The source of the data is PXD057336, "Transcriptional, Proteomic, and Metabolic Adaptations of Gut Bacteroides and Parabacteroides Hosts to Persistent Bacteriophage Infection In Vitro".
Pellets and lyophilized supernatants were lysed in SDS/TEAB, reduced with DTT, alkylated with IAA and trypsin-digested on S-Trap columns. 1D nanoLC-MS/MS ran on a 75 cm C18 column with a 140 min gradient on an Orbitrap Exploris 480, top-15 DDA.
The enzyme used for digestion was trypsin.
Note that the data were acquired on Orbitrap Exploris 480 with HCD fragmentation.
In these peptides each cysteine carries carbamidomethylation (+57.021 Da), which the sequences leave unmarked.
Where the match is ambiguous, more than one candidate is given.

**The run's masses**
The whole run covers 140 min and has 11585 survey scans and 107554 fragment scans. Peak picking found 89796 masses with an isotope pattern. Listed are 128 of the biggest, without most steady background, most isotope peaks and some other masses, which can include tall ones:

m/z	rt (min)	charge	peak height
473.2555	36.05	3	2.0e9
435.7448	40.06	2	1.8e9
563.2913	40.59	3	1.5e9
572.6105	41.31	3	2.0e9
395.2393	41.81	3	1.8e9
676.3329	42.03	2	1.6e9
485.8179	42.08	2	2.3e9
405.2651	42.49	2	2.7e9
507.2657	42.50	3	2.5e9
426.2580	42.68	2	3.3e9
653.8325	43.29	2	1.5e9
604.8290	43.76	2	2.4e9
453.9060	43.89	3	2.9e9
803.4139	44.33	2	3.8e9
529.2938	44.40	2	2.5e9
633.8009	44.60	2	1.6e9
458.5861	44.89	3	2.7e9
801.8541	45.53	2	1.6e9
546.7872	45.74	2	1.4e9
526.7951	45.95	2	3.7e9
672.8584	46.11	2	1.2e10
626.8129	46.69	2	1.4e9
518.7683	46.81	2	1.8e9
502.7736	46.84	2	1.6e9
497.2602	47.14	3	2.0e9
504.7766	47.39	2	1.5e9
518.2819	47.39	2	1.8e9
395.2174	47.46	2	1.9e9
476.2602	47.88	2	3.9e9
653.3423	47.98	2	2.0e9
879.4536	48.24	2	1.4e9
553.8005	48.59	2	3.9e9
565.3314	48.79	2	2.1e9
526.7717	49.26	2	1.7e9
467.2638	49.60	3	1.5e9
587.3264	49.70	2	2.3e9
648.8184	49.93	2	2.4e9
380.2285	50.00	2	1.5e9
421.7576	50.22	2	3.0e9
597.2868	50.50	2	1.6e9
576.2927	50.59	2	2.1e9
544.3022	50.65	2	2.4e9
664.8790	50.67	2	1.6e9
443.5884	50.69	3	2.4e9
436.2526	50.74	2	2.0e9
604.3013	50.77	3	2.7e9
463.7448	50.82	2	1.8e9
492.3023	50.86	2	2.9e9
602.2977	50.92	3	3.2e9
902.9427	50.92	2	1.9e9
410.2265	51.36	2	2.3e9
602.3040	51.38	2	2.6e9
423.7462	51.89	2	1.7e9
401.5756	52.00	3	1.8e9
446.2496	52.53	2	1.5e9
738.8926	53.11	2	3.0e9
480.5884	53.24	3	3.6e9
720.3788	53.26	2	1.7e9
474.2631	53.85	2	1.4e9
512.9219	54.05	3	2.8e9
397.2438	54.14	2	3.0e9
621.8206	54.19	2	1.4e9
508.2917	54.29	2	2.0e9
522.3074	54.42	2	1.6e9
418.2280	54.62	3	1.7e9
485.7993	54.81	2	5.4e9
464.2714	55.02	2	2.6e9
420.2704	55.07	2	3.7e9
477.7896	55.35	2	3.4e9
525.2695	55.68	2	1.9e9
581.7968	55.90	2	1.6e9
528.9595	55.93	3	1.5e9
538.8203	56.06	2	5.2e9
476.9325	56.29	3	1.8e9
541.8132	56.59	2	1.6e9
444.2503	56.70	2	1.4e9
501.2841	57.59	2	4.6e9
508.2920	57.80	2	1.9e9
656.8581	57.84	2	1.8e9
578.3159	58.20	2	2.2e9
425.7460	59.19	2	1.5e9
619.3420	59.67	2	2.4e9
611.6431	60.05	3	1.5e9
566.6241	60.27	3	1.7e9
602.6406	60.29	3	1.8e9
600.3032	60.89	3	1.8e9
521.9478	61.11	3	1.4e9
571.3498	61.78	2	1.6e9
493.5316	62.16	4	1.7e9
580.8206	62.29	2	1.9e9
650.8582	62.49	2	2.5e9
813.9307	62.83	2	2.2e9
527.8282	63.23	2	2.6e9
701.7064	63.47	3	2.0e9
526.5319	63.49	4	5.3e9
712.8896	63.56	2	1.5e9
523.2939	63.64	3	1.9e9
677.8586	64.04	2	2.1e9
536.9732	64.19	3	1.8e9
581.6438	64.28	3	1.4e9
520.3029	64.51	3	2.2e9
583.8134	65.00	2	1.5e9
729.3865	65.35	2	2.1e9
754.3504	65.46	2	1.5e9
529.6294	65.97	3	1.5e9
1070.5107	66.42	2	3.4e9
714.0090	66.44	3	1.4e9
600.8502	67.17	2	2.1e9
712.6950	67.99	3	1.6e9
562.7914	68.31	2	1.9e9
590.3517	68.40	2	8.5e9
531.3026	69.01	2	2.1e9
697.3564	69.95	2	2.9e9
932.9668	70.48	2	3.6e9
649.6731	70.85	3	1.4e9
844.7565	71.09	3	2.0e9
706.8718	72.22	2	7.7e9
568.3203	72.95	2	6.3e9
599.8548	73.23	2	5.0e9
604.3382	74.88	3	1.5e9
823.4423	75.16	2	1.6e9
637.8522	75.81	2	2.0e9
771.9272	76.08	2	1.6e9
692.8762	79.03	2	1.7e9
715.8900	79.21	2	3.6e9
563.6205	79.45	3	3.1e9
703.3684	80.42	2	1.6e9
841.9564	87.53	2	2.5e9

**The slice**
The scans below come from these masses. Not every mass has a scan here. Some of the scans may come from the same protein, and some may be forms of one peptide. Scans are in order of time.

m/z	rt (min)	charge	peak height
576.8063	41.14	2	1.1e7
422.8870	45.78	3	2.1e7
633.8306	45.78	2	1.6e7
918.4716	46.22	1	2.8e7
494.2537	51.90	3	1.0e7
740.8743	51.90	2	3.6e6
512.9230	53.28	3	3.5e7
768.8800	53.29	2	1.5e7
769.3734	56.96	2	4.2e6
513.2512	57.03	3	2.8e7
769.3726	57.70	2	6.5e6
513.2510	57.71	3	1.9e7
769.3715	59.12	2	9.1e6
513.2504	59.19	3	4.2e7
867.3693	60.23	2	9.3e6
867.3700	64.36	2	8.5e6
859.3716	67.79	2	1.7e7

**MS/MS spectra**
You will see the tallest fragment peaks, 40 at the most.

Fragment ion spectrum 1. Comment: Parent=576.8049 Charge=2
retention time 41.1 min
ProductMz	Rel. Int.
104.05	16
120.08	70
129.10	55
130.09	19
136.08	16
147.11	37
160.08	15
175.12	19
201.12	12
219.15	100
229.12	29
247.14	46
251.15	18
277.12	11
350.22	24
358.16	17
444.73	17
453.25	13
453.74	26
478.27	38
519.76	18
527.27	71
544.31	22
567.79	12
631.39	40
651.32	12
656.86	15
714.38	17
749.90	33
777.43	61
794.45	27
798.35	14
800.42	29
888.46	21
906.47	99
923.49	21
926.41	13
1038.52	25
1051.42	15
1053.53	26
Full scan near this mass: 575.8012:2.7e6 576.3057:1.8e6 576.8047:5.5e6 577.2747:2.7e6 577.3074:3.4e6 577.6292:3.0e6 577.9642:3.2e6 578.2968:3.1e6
Matches:
1) VFEGNKPSFK (99%)
Labelled peaks: 147.11 y1 +K, 478.27 y4 +PSF, 777.43 y7 +GNK, 906.47 y8 +E, 453.74 y8(2+), 1053.53 y9 +F, 527.27 y9(2+), 247.14 b2 +VF, 129.10 y1-H2O, 130.09 y1-NH3, 888.46 y8-H2O, 444.73 y8-H2O(2+), 219.15 a2, 567.79 precursor-H2O(2+), 277.12 FE internal, 120.08 Imm-F

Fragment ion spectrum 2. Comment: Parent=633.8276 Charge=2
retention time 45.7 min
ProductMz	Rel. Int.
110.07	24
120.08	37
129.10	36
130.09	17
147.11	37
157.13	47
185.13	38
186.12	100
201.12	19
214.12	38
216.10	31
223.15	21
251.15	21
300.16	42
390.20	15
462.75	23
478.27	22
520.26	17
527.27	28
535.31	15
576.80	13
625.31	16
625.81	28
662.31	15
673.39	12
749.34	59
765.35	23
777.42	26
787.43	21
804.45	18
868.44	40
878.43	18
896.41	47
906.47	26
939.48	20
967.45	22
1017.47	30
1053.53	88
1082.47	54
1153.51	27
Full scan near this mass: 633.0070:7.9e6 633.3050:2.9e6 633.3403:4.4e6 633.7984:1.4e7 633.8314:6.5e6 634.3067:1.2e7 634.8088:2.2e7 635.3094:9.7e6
Relative to scan 1, this peptide measures about 114.05 Da heavier. The peaks in common include scan 1's y1, y4, y7, y8, y9 and y9(2+).
Matches:
1) NVFEGNKPSFK (99%)
Labelled peaks: 147.11 y1 +K, 478.27 y4 +PSF, 777.42 y7 +GNK, 906.47 y8 +E, 1053.53 y9 +F, 527.27 y9(2+), 576.80 y10(2+) +V, 214.12 b2 +NV, 129.10 y1-H2O, 130.09 y1-NH3, 186.12 a2, 625.31 precursor-NH3(2+), 120.08 Imm-F

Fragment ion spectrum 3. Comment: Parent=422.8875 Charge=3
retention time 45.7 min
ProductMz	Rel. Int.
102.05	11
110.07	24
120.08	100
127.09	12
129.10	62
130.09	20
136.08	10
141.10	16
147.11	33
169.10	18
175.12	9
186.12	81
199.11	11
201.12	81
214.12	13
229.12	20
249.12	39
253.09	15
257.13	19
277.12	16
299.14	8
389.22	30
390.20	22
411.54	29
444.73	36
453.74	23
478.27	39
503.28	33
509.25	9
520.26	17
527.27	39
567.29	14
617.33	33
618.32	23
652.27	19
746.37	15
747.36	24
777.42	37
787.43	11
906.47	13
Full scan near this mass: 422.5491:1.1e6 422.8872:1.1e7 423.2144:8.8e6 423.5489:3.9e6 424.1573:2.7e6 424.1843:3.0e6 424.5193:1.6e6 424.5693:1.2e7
Same neutral mass as scan 2, in a different charge state and at about the same time. The peaks in common include scan 2's b2, y1, y4, y7, y8 and y9(2+).
Matches:
1) NVFEGNKPSFK (99%)
Labelled peaks: 147.11 y1 +K, 478.27 y4 +PSF, 777.42 y7 +GNK, 389.22 y7(2+), 906.47 y8 +E, 453.74 y8(2+), 527.27 y9(2+) +F, 214.12 b2 +NV, 129.10 y1-H2O, 130.09 y1-NH3, 444.73 y8-H2O(2+), 186.12 a2, 249.12 FE-CO internal, 277.12 FE internal, 102.05 Imm-E, 120.08 Imm-F

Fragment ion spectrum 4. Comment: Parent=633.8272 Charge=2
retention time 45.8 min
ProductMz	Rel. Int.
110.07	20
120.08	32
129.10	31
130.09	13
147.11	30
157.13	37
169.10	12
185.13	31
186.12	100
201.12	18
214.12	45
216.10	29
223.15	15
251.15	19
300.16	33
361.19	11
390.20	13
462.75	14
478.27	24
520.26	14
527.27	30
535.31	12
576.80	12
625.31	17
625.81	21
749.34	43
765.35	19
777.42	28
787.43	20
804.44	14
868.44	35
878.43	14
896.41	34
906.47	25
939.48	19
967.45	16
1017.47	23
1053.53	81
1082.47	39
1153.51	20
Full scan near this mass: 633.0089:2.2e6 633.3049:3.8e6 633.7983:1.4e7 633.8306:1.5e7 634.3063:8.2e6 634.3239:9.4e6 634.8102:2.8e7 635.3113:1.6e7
The same precursor as scan 2 and at about the same time. Recurring here: that scan's b2, y1, y4, y7, y8, y9, y9(2+) and y10(2+).
Matches:
1) NVFEGNKPSFK (99%)
Labelled peaks: 147.11 y1 +K, 478.27 y4 +PSF, 777.42 y7 +GNK, 906.47 y8 +E, 1053.53 y9 +F, 527.27 y9(2+), 576.80 y10(2+) +V, 214.12 b2 +NV, 361.19 b3 +F, 129.10 y1-H2O, 130.09 y1-NH3, 186.12 a2, 625.31 precursor-NH3(2+), 120.08 Imm-F

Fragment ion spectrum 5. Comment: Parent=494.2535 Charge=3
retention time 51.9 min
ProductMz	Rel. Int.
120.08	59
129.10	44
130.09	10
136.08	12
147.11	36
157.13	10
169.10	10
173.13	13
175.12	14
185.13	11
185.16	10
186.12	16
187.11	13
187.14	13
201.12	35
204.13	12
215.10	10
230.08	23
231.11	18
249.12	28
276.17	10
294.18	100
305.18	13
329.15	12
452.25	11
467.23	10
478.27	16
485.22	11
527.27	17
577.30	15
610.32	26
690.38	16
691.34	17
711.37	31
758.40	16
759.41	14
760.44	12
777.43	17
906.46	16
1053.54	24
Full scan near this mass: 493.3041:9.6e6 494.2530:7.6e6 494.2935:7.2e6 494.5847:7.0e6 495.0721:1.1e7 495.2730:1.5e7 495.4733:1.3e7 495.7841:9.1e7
Against scan 3, this peptide measures about 214.10 Da heavier. The peaks in common include that scan's y1, y4, y7, y8 and y9(2+).
Matches:
1) VDNVFEGNKPSFK (99%)
Labelled peaks: 147.11 y1 +K, 294.18 y2 +F, 478.27 y4 +PS, 777.43 y7 +GNK, 906.46 y8 +E, 1053.54 y9 +F, 527.27 y9(2+), 691.34 y12(2+) +DNV, 215.10 b2 +VD, 329.15 b3 +N, 129.10 y1-H2O, 130.09 y1-NH3, 276.17 y2-H2O, 759.41 y7-H2O, 187.11 a2, 230.08 DN internal, 120.08 Imm-F

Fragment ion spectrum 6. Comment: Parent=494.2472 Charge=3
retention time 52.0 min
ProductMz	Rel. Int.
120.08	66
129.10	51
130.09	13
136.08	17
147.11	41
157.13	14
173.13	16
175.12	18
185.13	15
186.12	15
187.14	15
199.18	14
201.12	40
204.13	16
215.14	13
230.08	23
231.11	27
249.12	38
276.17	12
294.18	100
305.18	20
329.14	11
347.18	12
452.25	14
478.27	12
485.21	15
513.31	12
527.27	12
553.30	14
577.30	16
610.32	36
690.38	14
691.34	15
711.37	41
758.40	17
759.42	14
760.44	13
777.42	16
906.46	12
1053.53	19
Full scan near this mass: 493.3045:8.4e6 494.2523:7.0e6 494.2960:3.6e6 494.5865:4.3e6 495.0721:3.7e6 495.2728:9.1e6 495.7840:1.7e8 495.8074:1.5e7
The same precursor as scan 5 and at about the same time. Shared peaks include scan 5's y1, y2, y4, y7, y8, y9, y9(2+) and y12(2+).
Matches:
1) VDNVFEGNKPSFK (90%)
Labelled peaks: 147.11 y1 +K, 294.18 y2 +F, 478.27 y4 +PS, 777.42 y7 +GNK, 906.46 y8 +E, 1053.53 y9 +F, 527.27 y9(2+), 691.34 y12(2+) +DNV, 329.14 b3 +VDN, 129.10 y1-H2O, 130.09 y1-NH3, 276.17 y2-H2O, 759.42 y7-H2O, 120.08 Imm-F

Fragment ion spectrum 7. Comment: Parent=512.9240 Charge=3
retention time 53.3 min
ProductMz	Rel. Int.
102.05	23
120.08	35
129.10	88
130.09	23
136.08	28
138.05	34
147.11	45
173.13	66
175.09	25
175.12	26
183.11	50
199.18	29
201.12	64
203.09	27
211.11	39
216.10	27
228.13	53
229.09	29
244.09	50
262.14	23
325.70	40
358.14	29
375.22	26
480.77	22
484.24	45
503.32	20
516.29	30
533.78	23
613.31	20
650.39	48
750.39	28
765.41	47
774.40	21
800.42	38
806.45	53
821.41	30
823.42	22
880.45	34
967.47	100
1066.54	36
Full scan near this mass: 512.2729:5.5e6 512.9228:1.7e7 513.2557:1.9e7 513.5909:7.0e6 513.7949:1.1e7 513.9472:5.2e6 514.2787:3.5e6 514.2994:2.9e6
Matches:
1) LNNEVSDDFKLDK (99%)
Labelled peaks: 147.11 y1 +K, 262.14 y2 +D, 375.22 y3 +L, 325.70 y5(2+) +FK, 765.41 y6 +D, 967.47 y8 +SD, 484.24 y8(2+), 1066.54 y9 +V, 533.78 y9(2+), 228.13 b2 +LN, 129.10 y1-H2O, 130.09 y1-NH3, 211.11 b2-NH3, 216.10 NE-CO internal, 229.09 NN internal, 244.09 NE internal, 358.14 NNE internal, 102.05 Imm-E, 120.08 Imm-F

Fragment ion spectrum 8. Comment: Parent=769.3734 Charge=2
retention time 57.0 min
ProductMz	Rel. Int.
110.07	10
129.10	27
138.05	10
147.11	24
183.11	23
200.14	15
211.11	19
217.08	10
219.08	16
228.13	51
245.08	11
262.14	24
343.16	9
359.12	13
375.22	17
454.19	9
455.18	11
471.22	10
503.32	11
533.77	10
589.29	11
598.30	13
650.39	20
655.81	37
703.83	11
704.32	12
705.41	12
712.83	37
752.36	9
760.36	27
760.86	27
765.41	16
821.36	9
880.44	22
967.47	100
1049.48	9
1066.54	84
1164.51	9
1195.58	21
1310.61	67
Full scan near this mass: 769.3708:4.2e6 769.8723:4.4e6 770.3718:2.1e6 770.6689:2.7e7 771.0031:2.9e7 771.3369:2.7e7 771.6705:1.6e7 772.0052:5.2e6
Compared with scan 7, the neutral mass is about 0.98 Da heavier. Shared peaks include that scan's b2, y1, y2, y3, y6, y8, y9 and y9(2+).
Matches:
1) LNN[+0.9840]EVSDDFKLDK (99%)
Labelled peaks: 147.11 y1 +K, 262.14 y2 +D, 375.22 y3 +L, 503.32 y4 +K, 650.39 y5 +F, 765.41 y6 +D, 880.44 y7 +D, 967.47 y8 +S, 1066.54 y9 +V, 533.77 y9(2+), 1195.58 y10 +E, 598.30 y10(2+), 1310.61 y11 +N[+0.9840], 655.81 y11(2+), 712.83 y12(2+) +N, 228.13 b2 +LN, 343.16 b3 +N[+0.9840], 129.10 y1-H2O, 589.29 y10-H2O(2+), 703.83 y12-H2O(2+), 704.32 y12-NH3(2+), 211.11 b2-NH3, 454.19 b4-H2O, 455.18 b4-NH3, 200.14 a2, 760.36 precursor-H2O(2+), 760.86 precursor-NH3(2+), 217.08 N[+0.9840]E-CO internal, 245.08 N[+0.9840]E internal, 359.12 NN[+0.9840]E internal

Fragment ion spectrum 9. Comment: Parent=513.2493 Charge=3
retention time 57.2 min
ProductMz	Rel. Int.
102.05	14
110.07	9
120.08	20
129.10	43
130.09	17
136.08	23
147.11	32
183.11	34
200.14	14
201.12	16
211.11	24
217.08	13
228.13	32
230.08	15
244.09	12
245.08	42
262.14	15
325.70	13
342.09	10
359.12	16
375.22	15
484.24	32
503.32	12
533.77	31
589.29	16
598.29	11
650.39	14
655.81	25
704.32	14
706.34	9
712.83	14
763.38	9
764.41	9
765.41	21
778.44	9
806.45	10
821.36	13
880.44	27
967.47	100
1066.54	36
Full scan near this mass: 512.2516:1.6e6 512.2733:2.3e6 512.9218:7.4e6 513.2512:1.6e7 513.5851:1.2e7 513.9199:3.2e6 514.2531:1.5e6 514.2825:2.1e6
The same neutral mass as scan 8, in a different charge state and at about the same time. Recurring here: that scan's y6, y7, y8, y9, y9(2+), y10(2+), y11(2+) and y12(2+).
Matches:
1) LNN[+0.9840]EVSDDFKLDK (98%)
Labelled peaks: 147.11 y1 +K, 262.14 y2 +D, 375.22 y3 +L, 503.32 y4 +K, 650.39 y5 +F, 325.70 y5(2+), 765.41 y6 +D, 880.44 y7 +D, 967.47 y8 +S, 484.24 y8(2+), 1066.54 y9 +V, 533.77 y9(2+), 598.29 y10(2+) +E, 655.81 y11(2+) +N[+0.9840], 712.83 y12(2+) +N, 228.13 b2 +LN, 129.10 y1-H2O, 130.09 y1-NH3, 589.29 y10-H2O(2+), 704.32 y12-NH3(2+), 211.11 b2-NH3, 200.14 a2, 217.08 N[+0.9840]E-CO internal, 230.08 NN[+0.9840] internal, 245.08 N[+0.9840]E internal, 359.12 NN[+0.9840]E internal, 102.05 Imm-E, 120.08 Imm-F

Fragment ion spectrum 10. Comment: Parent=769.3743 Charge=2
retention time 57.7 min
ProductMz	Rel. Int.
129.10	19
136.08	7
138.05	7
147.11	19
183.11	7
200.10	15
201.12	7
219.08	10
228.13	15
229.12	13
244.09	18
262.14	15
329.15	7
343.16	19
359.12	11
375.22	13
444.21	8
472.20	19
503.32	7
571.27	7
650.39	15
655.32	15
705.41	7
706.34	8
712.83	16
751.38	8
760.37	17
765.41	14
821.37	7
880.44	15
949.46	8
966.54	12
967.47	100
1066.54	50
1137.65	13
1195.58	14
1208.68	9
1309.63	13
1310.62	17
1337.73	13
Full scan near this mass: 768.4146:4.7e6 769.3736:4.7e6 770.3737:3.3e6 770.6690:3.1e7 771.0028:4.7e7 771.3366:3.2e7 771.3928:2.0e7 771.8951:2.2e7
Same precursor as scan 8. A modification may sit on another residue here, which would move the fragments between the two sites. Recurring here: scan 8's y4, y5, y6, y7, y8, y9, y10 and y12(2+).
Matches:
1) LN[+0.9840]NEVSDDFKLDK (90%)
2) LNN[+0.9840]EVSDDFKLDK (5%)
The peaks do not settle the modification site.
Labelled peaks, assuming the first: 147.11 y1 +K, 262.14 y2 +D, 375.22 y3 +L, 503.32 y4 +K, 650.39 y5 +F, 765.41 y6 +D, 880.44 y7 +D, 967.47 y8 +S, 1066.54 y9 +V, 1195.58 y10 +E, 1309.63 y11 +N, 655.32 y11(2+), 712.83 y12(2+) +N[+0.9840], 229.12 b2 +LN[+0.9840], 343.16 b3 +N, 472.20 b4 +E, 571.27 b5 +V, 129.10 y1-H2O, 949.46 y8-H2O, 201.12 a2, 444.21 a4, 760.37 precursor-H2O(2+), 244.09 NE internal, 359.12 N[+0.9840]NE internal

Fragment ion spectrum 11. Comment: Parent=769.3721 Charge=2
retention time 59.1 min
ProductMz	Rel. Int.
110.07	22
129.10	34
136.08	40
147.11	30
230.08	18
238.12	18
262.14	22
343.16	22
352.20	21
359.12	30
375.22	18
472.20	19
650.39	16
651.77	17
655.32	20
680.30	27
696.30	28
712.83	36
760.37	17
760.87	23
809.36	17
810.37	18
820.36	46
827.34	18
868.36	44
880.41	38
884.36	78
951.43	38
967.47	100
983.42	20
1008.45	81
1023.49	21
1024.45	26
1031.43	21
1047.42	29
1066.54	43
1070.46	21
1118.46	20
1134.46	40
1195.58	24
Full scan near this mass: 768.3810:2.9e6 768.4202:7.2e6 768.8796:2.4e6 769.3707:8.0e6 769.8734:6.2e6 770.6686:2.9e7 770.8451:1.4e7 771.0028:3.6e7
The same precursor as scan 8, but 2 min later. A modification may sit on another residue here, which would move the fragments between the two sites. Shared peaks include scan 8's y1, y2, y3, y5, y8, y9, y10 and y12(2+).
Matches:
1) LN[+0.9840]NEVSDDFKLDK (98%)
Labelled peaks: 147.11 y1 +K, 262.14 y2 +D, 375.22 y3 +L, 650.39 y5 +FK, 967.47 y8 +SDD, 1066.54 y9 +V, 1195.58 y10 +E, 655.32 y11(2+) +N, 712.83 y12(2+) +N[+0.9840], 343.16 b3 +LN[+0.9840]N, 472.20 b4 +E, 129.10 y1-H2O, 760.37 precursor-H2O(2+), 359.12 N[+0.9840]NE internal, 760.87 precursor-H2O(2+) 13C

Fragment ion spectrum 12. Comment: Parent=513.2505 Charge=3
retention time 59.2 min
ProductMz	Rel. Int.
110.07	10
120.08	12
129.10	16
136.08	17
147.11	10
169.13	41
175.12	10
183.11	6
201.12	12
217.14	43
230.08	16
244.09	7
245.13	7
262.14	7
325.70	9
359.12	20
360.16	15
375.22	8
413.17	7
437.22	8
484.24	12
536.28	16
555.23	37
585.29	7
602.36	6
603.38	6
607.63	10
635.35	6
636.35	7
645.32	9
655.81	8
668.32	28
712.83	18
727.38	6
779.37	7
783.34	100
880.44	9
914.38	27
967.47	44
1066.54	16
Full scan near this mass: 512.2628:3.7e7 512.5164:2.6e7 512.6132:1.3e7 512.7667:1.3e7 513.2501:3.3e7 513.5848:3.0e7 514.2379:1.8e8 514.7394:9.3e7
The same neutral mass as scan 11, at another charge and at about the same time. A modification may sit on another residue here, which would move the fragments between the two sites. Shared peaks include that scan's y1, y2, y3, y8, y9 and y12(2+).
Matches:
1) LNN[+0.9840]EVSDDFKLDK (70%)
2) LN[+0.9840]NEVSDDFKLDK (30%)
The peaks do not settle the modification site.
Labelled peaks, assuming the first: 147.11 y1 +K, 262.14 y2 +D, 375.22 y3 +L, 325.70 y5(2+) +FK, 880.44 y7 +DD, 967.47 y8 +S, 484.24 y8(2+), 1066.54 y9 +V, 655.81 y11(2+) +N[+0.9840]E, 712.83 y12(2+) +N, 129.10 y1-H2O, 359.12 NN[+0.9840]E internal, 120.08 Imm-F

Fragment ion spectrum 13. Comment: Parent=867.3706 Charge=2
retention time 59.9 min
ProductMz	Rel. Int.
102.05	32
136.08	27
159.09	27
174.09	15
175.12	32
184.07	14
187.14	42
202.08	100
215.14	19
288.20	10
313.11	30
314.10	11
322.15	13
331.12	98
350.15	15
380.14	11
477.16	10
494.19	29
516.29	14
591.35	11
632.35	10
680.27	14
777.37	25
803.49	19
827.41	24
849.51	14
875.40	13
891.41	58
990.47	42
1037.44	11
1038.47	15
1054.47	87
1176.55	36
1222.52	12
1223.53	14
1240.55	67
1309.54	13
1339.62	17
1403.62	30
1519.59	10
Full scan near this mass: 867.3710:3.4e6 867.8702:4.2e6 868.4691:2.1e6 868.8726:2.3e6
Matches: not identified

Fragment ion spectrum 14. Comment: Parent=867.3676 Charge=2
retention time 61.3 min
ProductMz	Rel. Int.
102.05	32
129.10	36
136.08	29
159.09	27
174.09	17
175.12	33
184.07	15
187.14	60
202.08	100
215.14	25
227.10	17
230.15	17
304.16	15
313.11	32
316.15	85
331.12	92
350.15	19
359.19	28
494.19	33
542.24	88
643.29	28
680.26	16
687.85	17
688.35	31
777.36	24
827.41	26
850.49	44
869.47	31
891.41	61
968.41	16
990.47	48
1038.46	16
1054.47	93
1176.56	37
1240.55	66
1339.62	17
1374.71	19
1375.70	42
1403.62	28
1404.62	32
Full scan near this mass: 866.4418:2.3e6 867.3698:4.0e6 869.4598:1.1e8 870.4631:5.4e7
Matches:
1) NSEYWYNNM[+15.9949]NNIR (99%)
Labelled peaks: 175.12 y1 +R, 777.36 y6, 891.41 y7 +N, 1054.47 y8 +Y, 1240.55 y9 +W, 1403.62 y10 +Y, 202.08 b2 +NS, 331.12 b3 +E, 494.19 b4 +Y, 680.26 b5 +W, 827.41 y7-CH4SO, 990.47 y8-CH4SO, 1176.56 y9-CH4SO, 1339.62 y10-CH4SO, 184.07 b2-H2O, 313.11 b3-H2O, 174.09 a2, 350.15 YW internal, 102.05 Imm-E, 136.08 Imm-Y, 159.09 Imm-W, 1404.62 y10 13C

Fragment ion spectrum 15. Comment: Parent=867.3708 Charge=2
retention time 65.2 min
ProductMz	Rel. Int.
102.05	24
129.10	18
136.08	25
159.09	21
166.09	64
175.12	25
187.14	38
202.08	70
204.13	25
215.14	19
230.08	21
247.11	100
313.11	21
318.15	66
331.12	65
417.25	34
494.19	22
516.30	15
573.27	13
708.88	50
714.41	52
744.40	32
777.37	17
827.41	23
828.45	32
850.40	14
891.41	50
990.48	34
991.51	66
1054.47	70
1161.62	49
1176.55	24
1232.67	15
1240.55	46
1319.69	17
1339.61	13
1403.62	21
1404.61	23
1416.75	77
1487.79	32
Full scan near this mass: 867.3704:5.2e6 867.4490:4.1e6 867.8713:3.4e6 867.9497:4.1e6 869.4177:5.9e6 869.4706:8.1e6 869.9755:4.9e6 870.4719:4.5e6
The same precursor as scan 14, but 4 min later. Recurring here: that scan's b3, b4, y1, y6, y7, y8, y9 and y10.
Matches:
1) NSEYWYNNM[+15.9949]NNIR (99%)
Labelled peaks: 175.12 y1 +R, 777.37 y6, 891.41 y7 +N, 1054.47 y8 +Y, 1240.55 y9 +W, 1403.62 y10 +Y, 202.08 b2 +NS, 331.12 b3 +E, 494.19 b4 +Y, 827.41 y7-CH4SO, 990.48 y8-CH4SO, 1176.55 y9-CH4SO, 313.11 b3-H2O, 102.05 Imm-E, 136.08 Imm-Y, 159.09 Imm-W
Probably mixed in: VM[+15.9949]APSAGIYNPTVNVGK [z=2] - 204.13 y2, 247.11 b2, 318.15 b3, 417.25 y4, 573.27 b6, 714.41 y7, 1161.62 y11, 1232.67 y12, 1319.69 y13, 1416.75 y14, 1487.79 y15

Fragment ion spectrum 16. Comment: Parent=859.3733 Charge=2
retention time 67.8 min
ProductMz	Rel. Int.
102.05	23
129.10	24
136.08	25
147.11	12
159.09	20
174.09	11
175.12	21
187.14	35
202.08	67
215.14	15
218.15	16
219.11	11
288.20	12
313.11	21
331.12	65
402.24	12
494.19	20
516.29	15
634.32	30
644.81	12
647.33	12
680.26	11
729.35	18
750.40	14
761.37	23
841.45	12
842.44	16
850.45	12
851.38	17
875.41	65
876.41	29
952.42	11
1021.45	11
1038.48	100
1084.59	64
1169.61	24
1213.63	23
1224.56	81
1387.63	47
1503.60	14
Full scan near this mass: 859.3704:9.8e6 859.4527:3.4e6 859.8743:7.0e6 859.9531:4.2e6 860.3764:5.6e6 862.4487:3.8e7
Compared with scan 14, this peptide measures about 15.99 Da lighter. Recurring here: that scan's b2, b3, b4, b5 and y1. Moved by the same mass: that scan's y6 to 761.37, y7 to 875.41, y8 to 1038.48, y9 to 1224.56, y10 to 1387.63.
Matches:
1) NSEYWYNNMNNIR (99%)
Labelled peaks: 175.12 y1 +R, 288.20 y2 +I, 402.24 y3 +N, 516.29 y4 +N, 647.33 y5 +M, 761.37 y6 +N, 875.41 y7 +N, 1038.48 y8 +Y, 1224.56 y9 +W, 1387.63 y10 +Y, 202.08 b2 +NS, 331.12 b3 +E, 494.19 b4 +Y, 680.26 b5 +W, 1021.45 y8-NH3, 313.11 b3-H2O, 174.09 a2, 102.05 Imm-E, 136.08 Imm-Y, 159.09 Imm-W

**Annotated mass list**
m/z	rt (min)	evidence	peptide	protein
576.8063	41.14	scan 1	VFEGNKPSFK	DUF4988 domain-containing protein (A0A412P9Z9)
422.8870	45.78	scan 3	NVFEGNKPSFK	DUF4988 domain-containing protein (A0A412P9Z9)
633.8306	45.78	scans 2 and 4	NVFEGNKPSFK	DUF4988 domain-containing protein (A0A412P9Z9)
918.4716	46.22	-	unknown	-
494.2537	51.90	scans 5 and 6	VDNVFEGNKPSFK	DUF4988 domain-containing protein (A0A412P9Z9)
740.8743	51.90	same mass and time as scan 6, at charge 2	VDNVFEGNKPSFK	DUF4988 domain-containing protein (A0A412P9Z9)
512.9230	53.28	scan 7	LNNEVSDDFKLDK	DUF4988 domain-containing protein (A0A412P9Z9)
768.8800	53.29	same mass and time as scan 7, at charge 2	LNNEVSDDFKLDK	DUF4988 domain-containing protein (A0A412P9Z9)
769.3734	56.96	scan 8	LNN[+0.9840]EVSDDFKLDK	DUF4988 domain-containing protein (A0A412P9Z9)
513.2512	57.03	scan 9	LNN[+0.9840]EVSDDFKLDK	DUF4988 domain-containing protein (A0A412P9Z9)
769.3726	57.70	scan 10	LN[+0.9840]NEVSDDFKLDK (site uncertain)	DUF4988 domain-containing protein (A0A412P9Z9)
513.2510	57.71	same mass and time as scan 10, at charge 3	LN[+0.9840]NEVSDDFKLDK (site uncertain)	DUF4988 domain-containing protein (A0A412P9Z9)
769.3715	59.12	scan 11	LN[+0.9840]NEVSDDFKLDK	DUF4988 domain-containing protein (A0A412P9Z9)
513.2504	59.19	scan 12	LNN[+0.9840]EVSDDFKLDK (site uncertain)	DUF4988 domain-containing protein (A0A412P9Z9)
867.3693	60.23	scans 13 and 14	NSEYWYNNM[+15.9949]NNIR	DUF4988 domain-containing protein (A0A412P9Z9)
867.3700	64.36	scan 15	NSEYWYNNM[+15.9949]NNIR	DUF4988 domain-containing protein (A0A412P9Z9)
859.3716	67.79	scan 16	NSEYWYNNMNNIR	DUF4988 domain-containing protein (A0A412P9Z9)

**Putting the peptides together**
- Scans 1, 2, 3, 4, 5, 6, 7, 8, 9, 10, 11, 12, 14, 15 and 16: 5 peptides of DUF4988 domain-containing protein (DWX27_08200, A0A412P9Z9, Bacteroides intestinalis). These scans cover residues 657-669 and 688-713 of its 963 residues.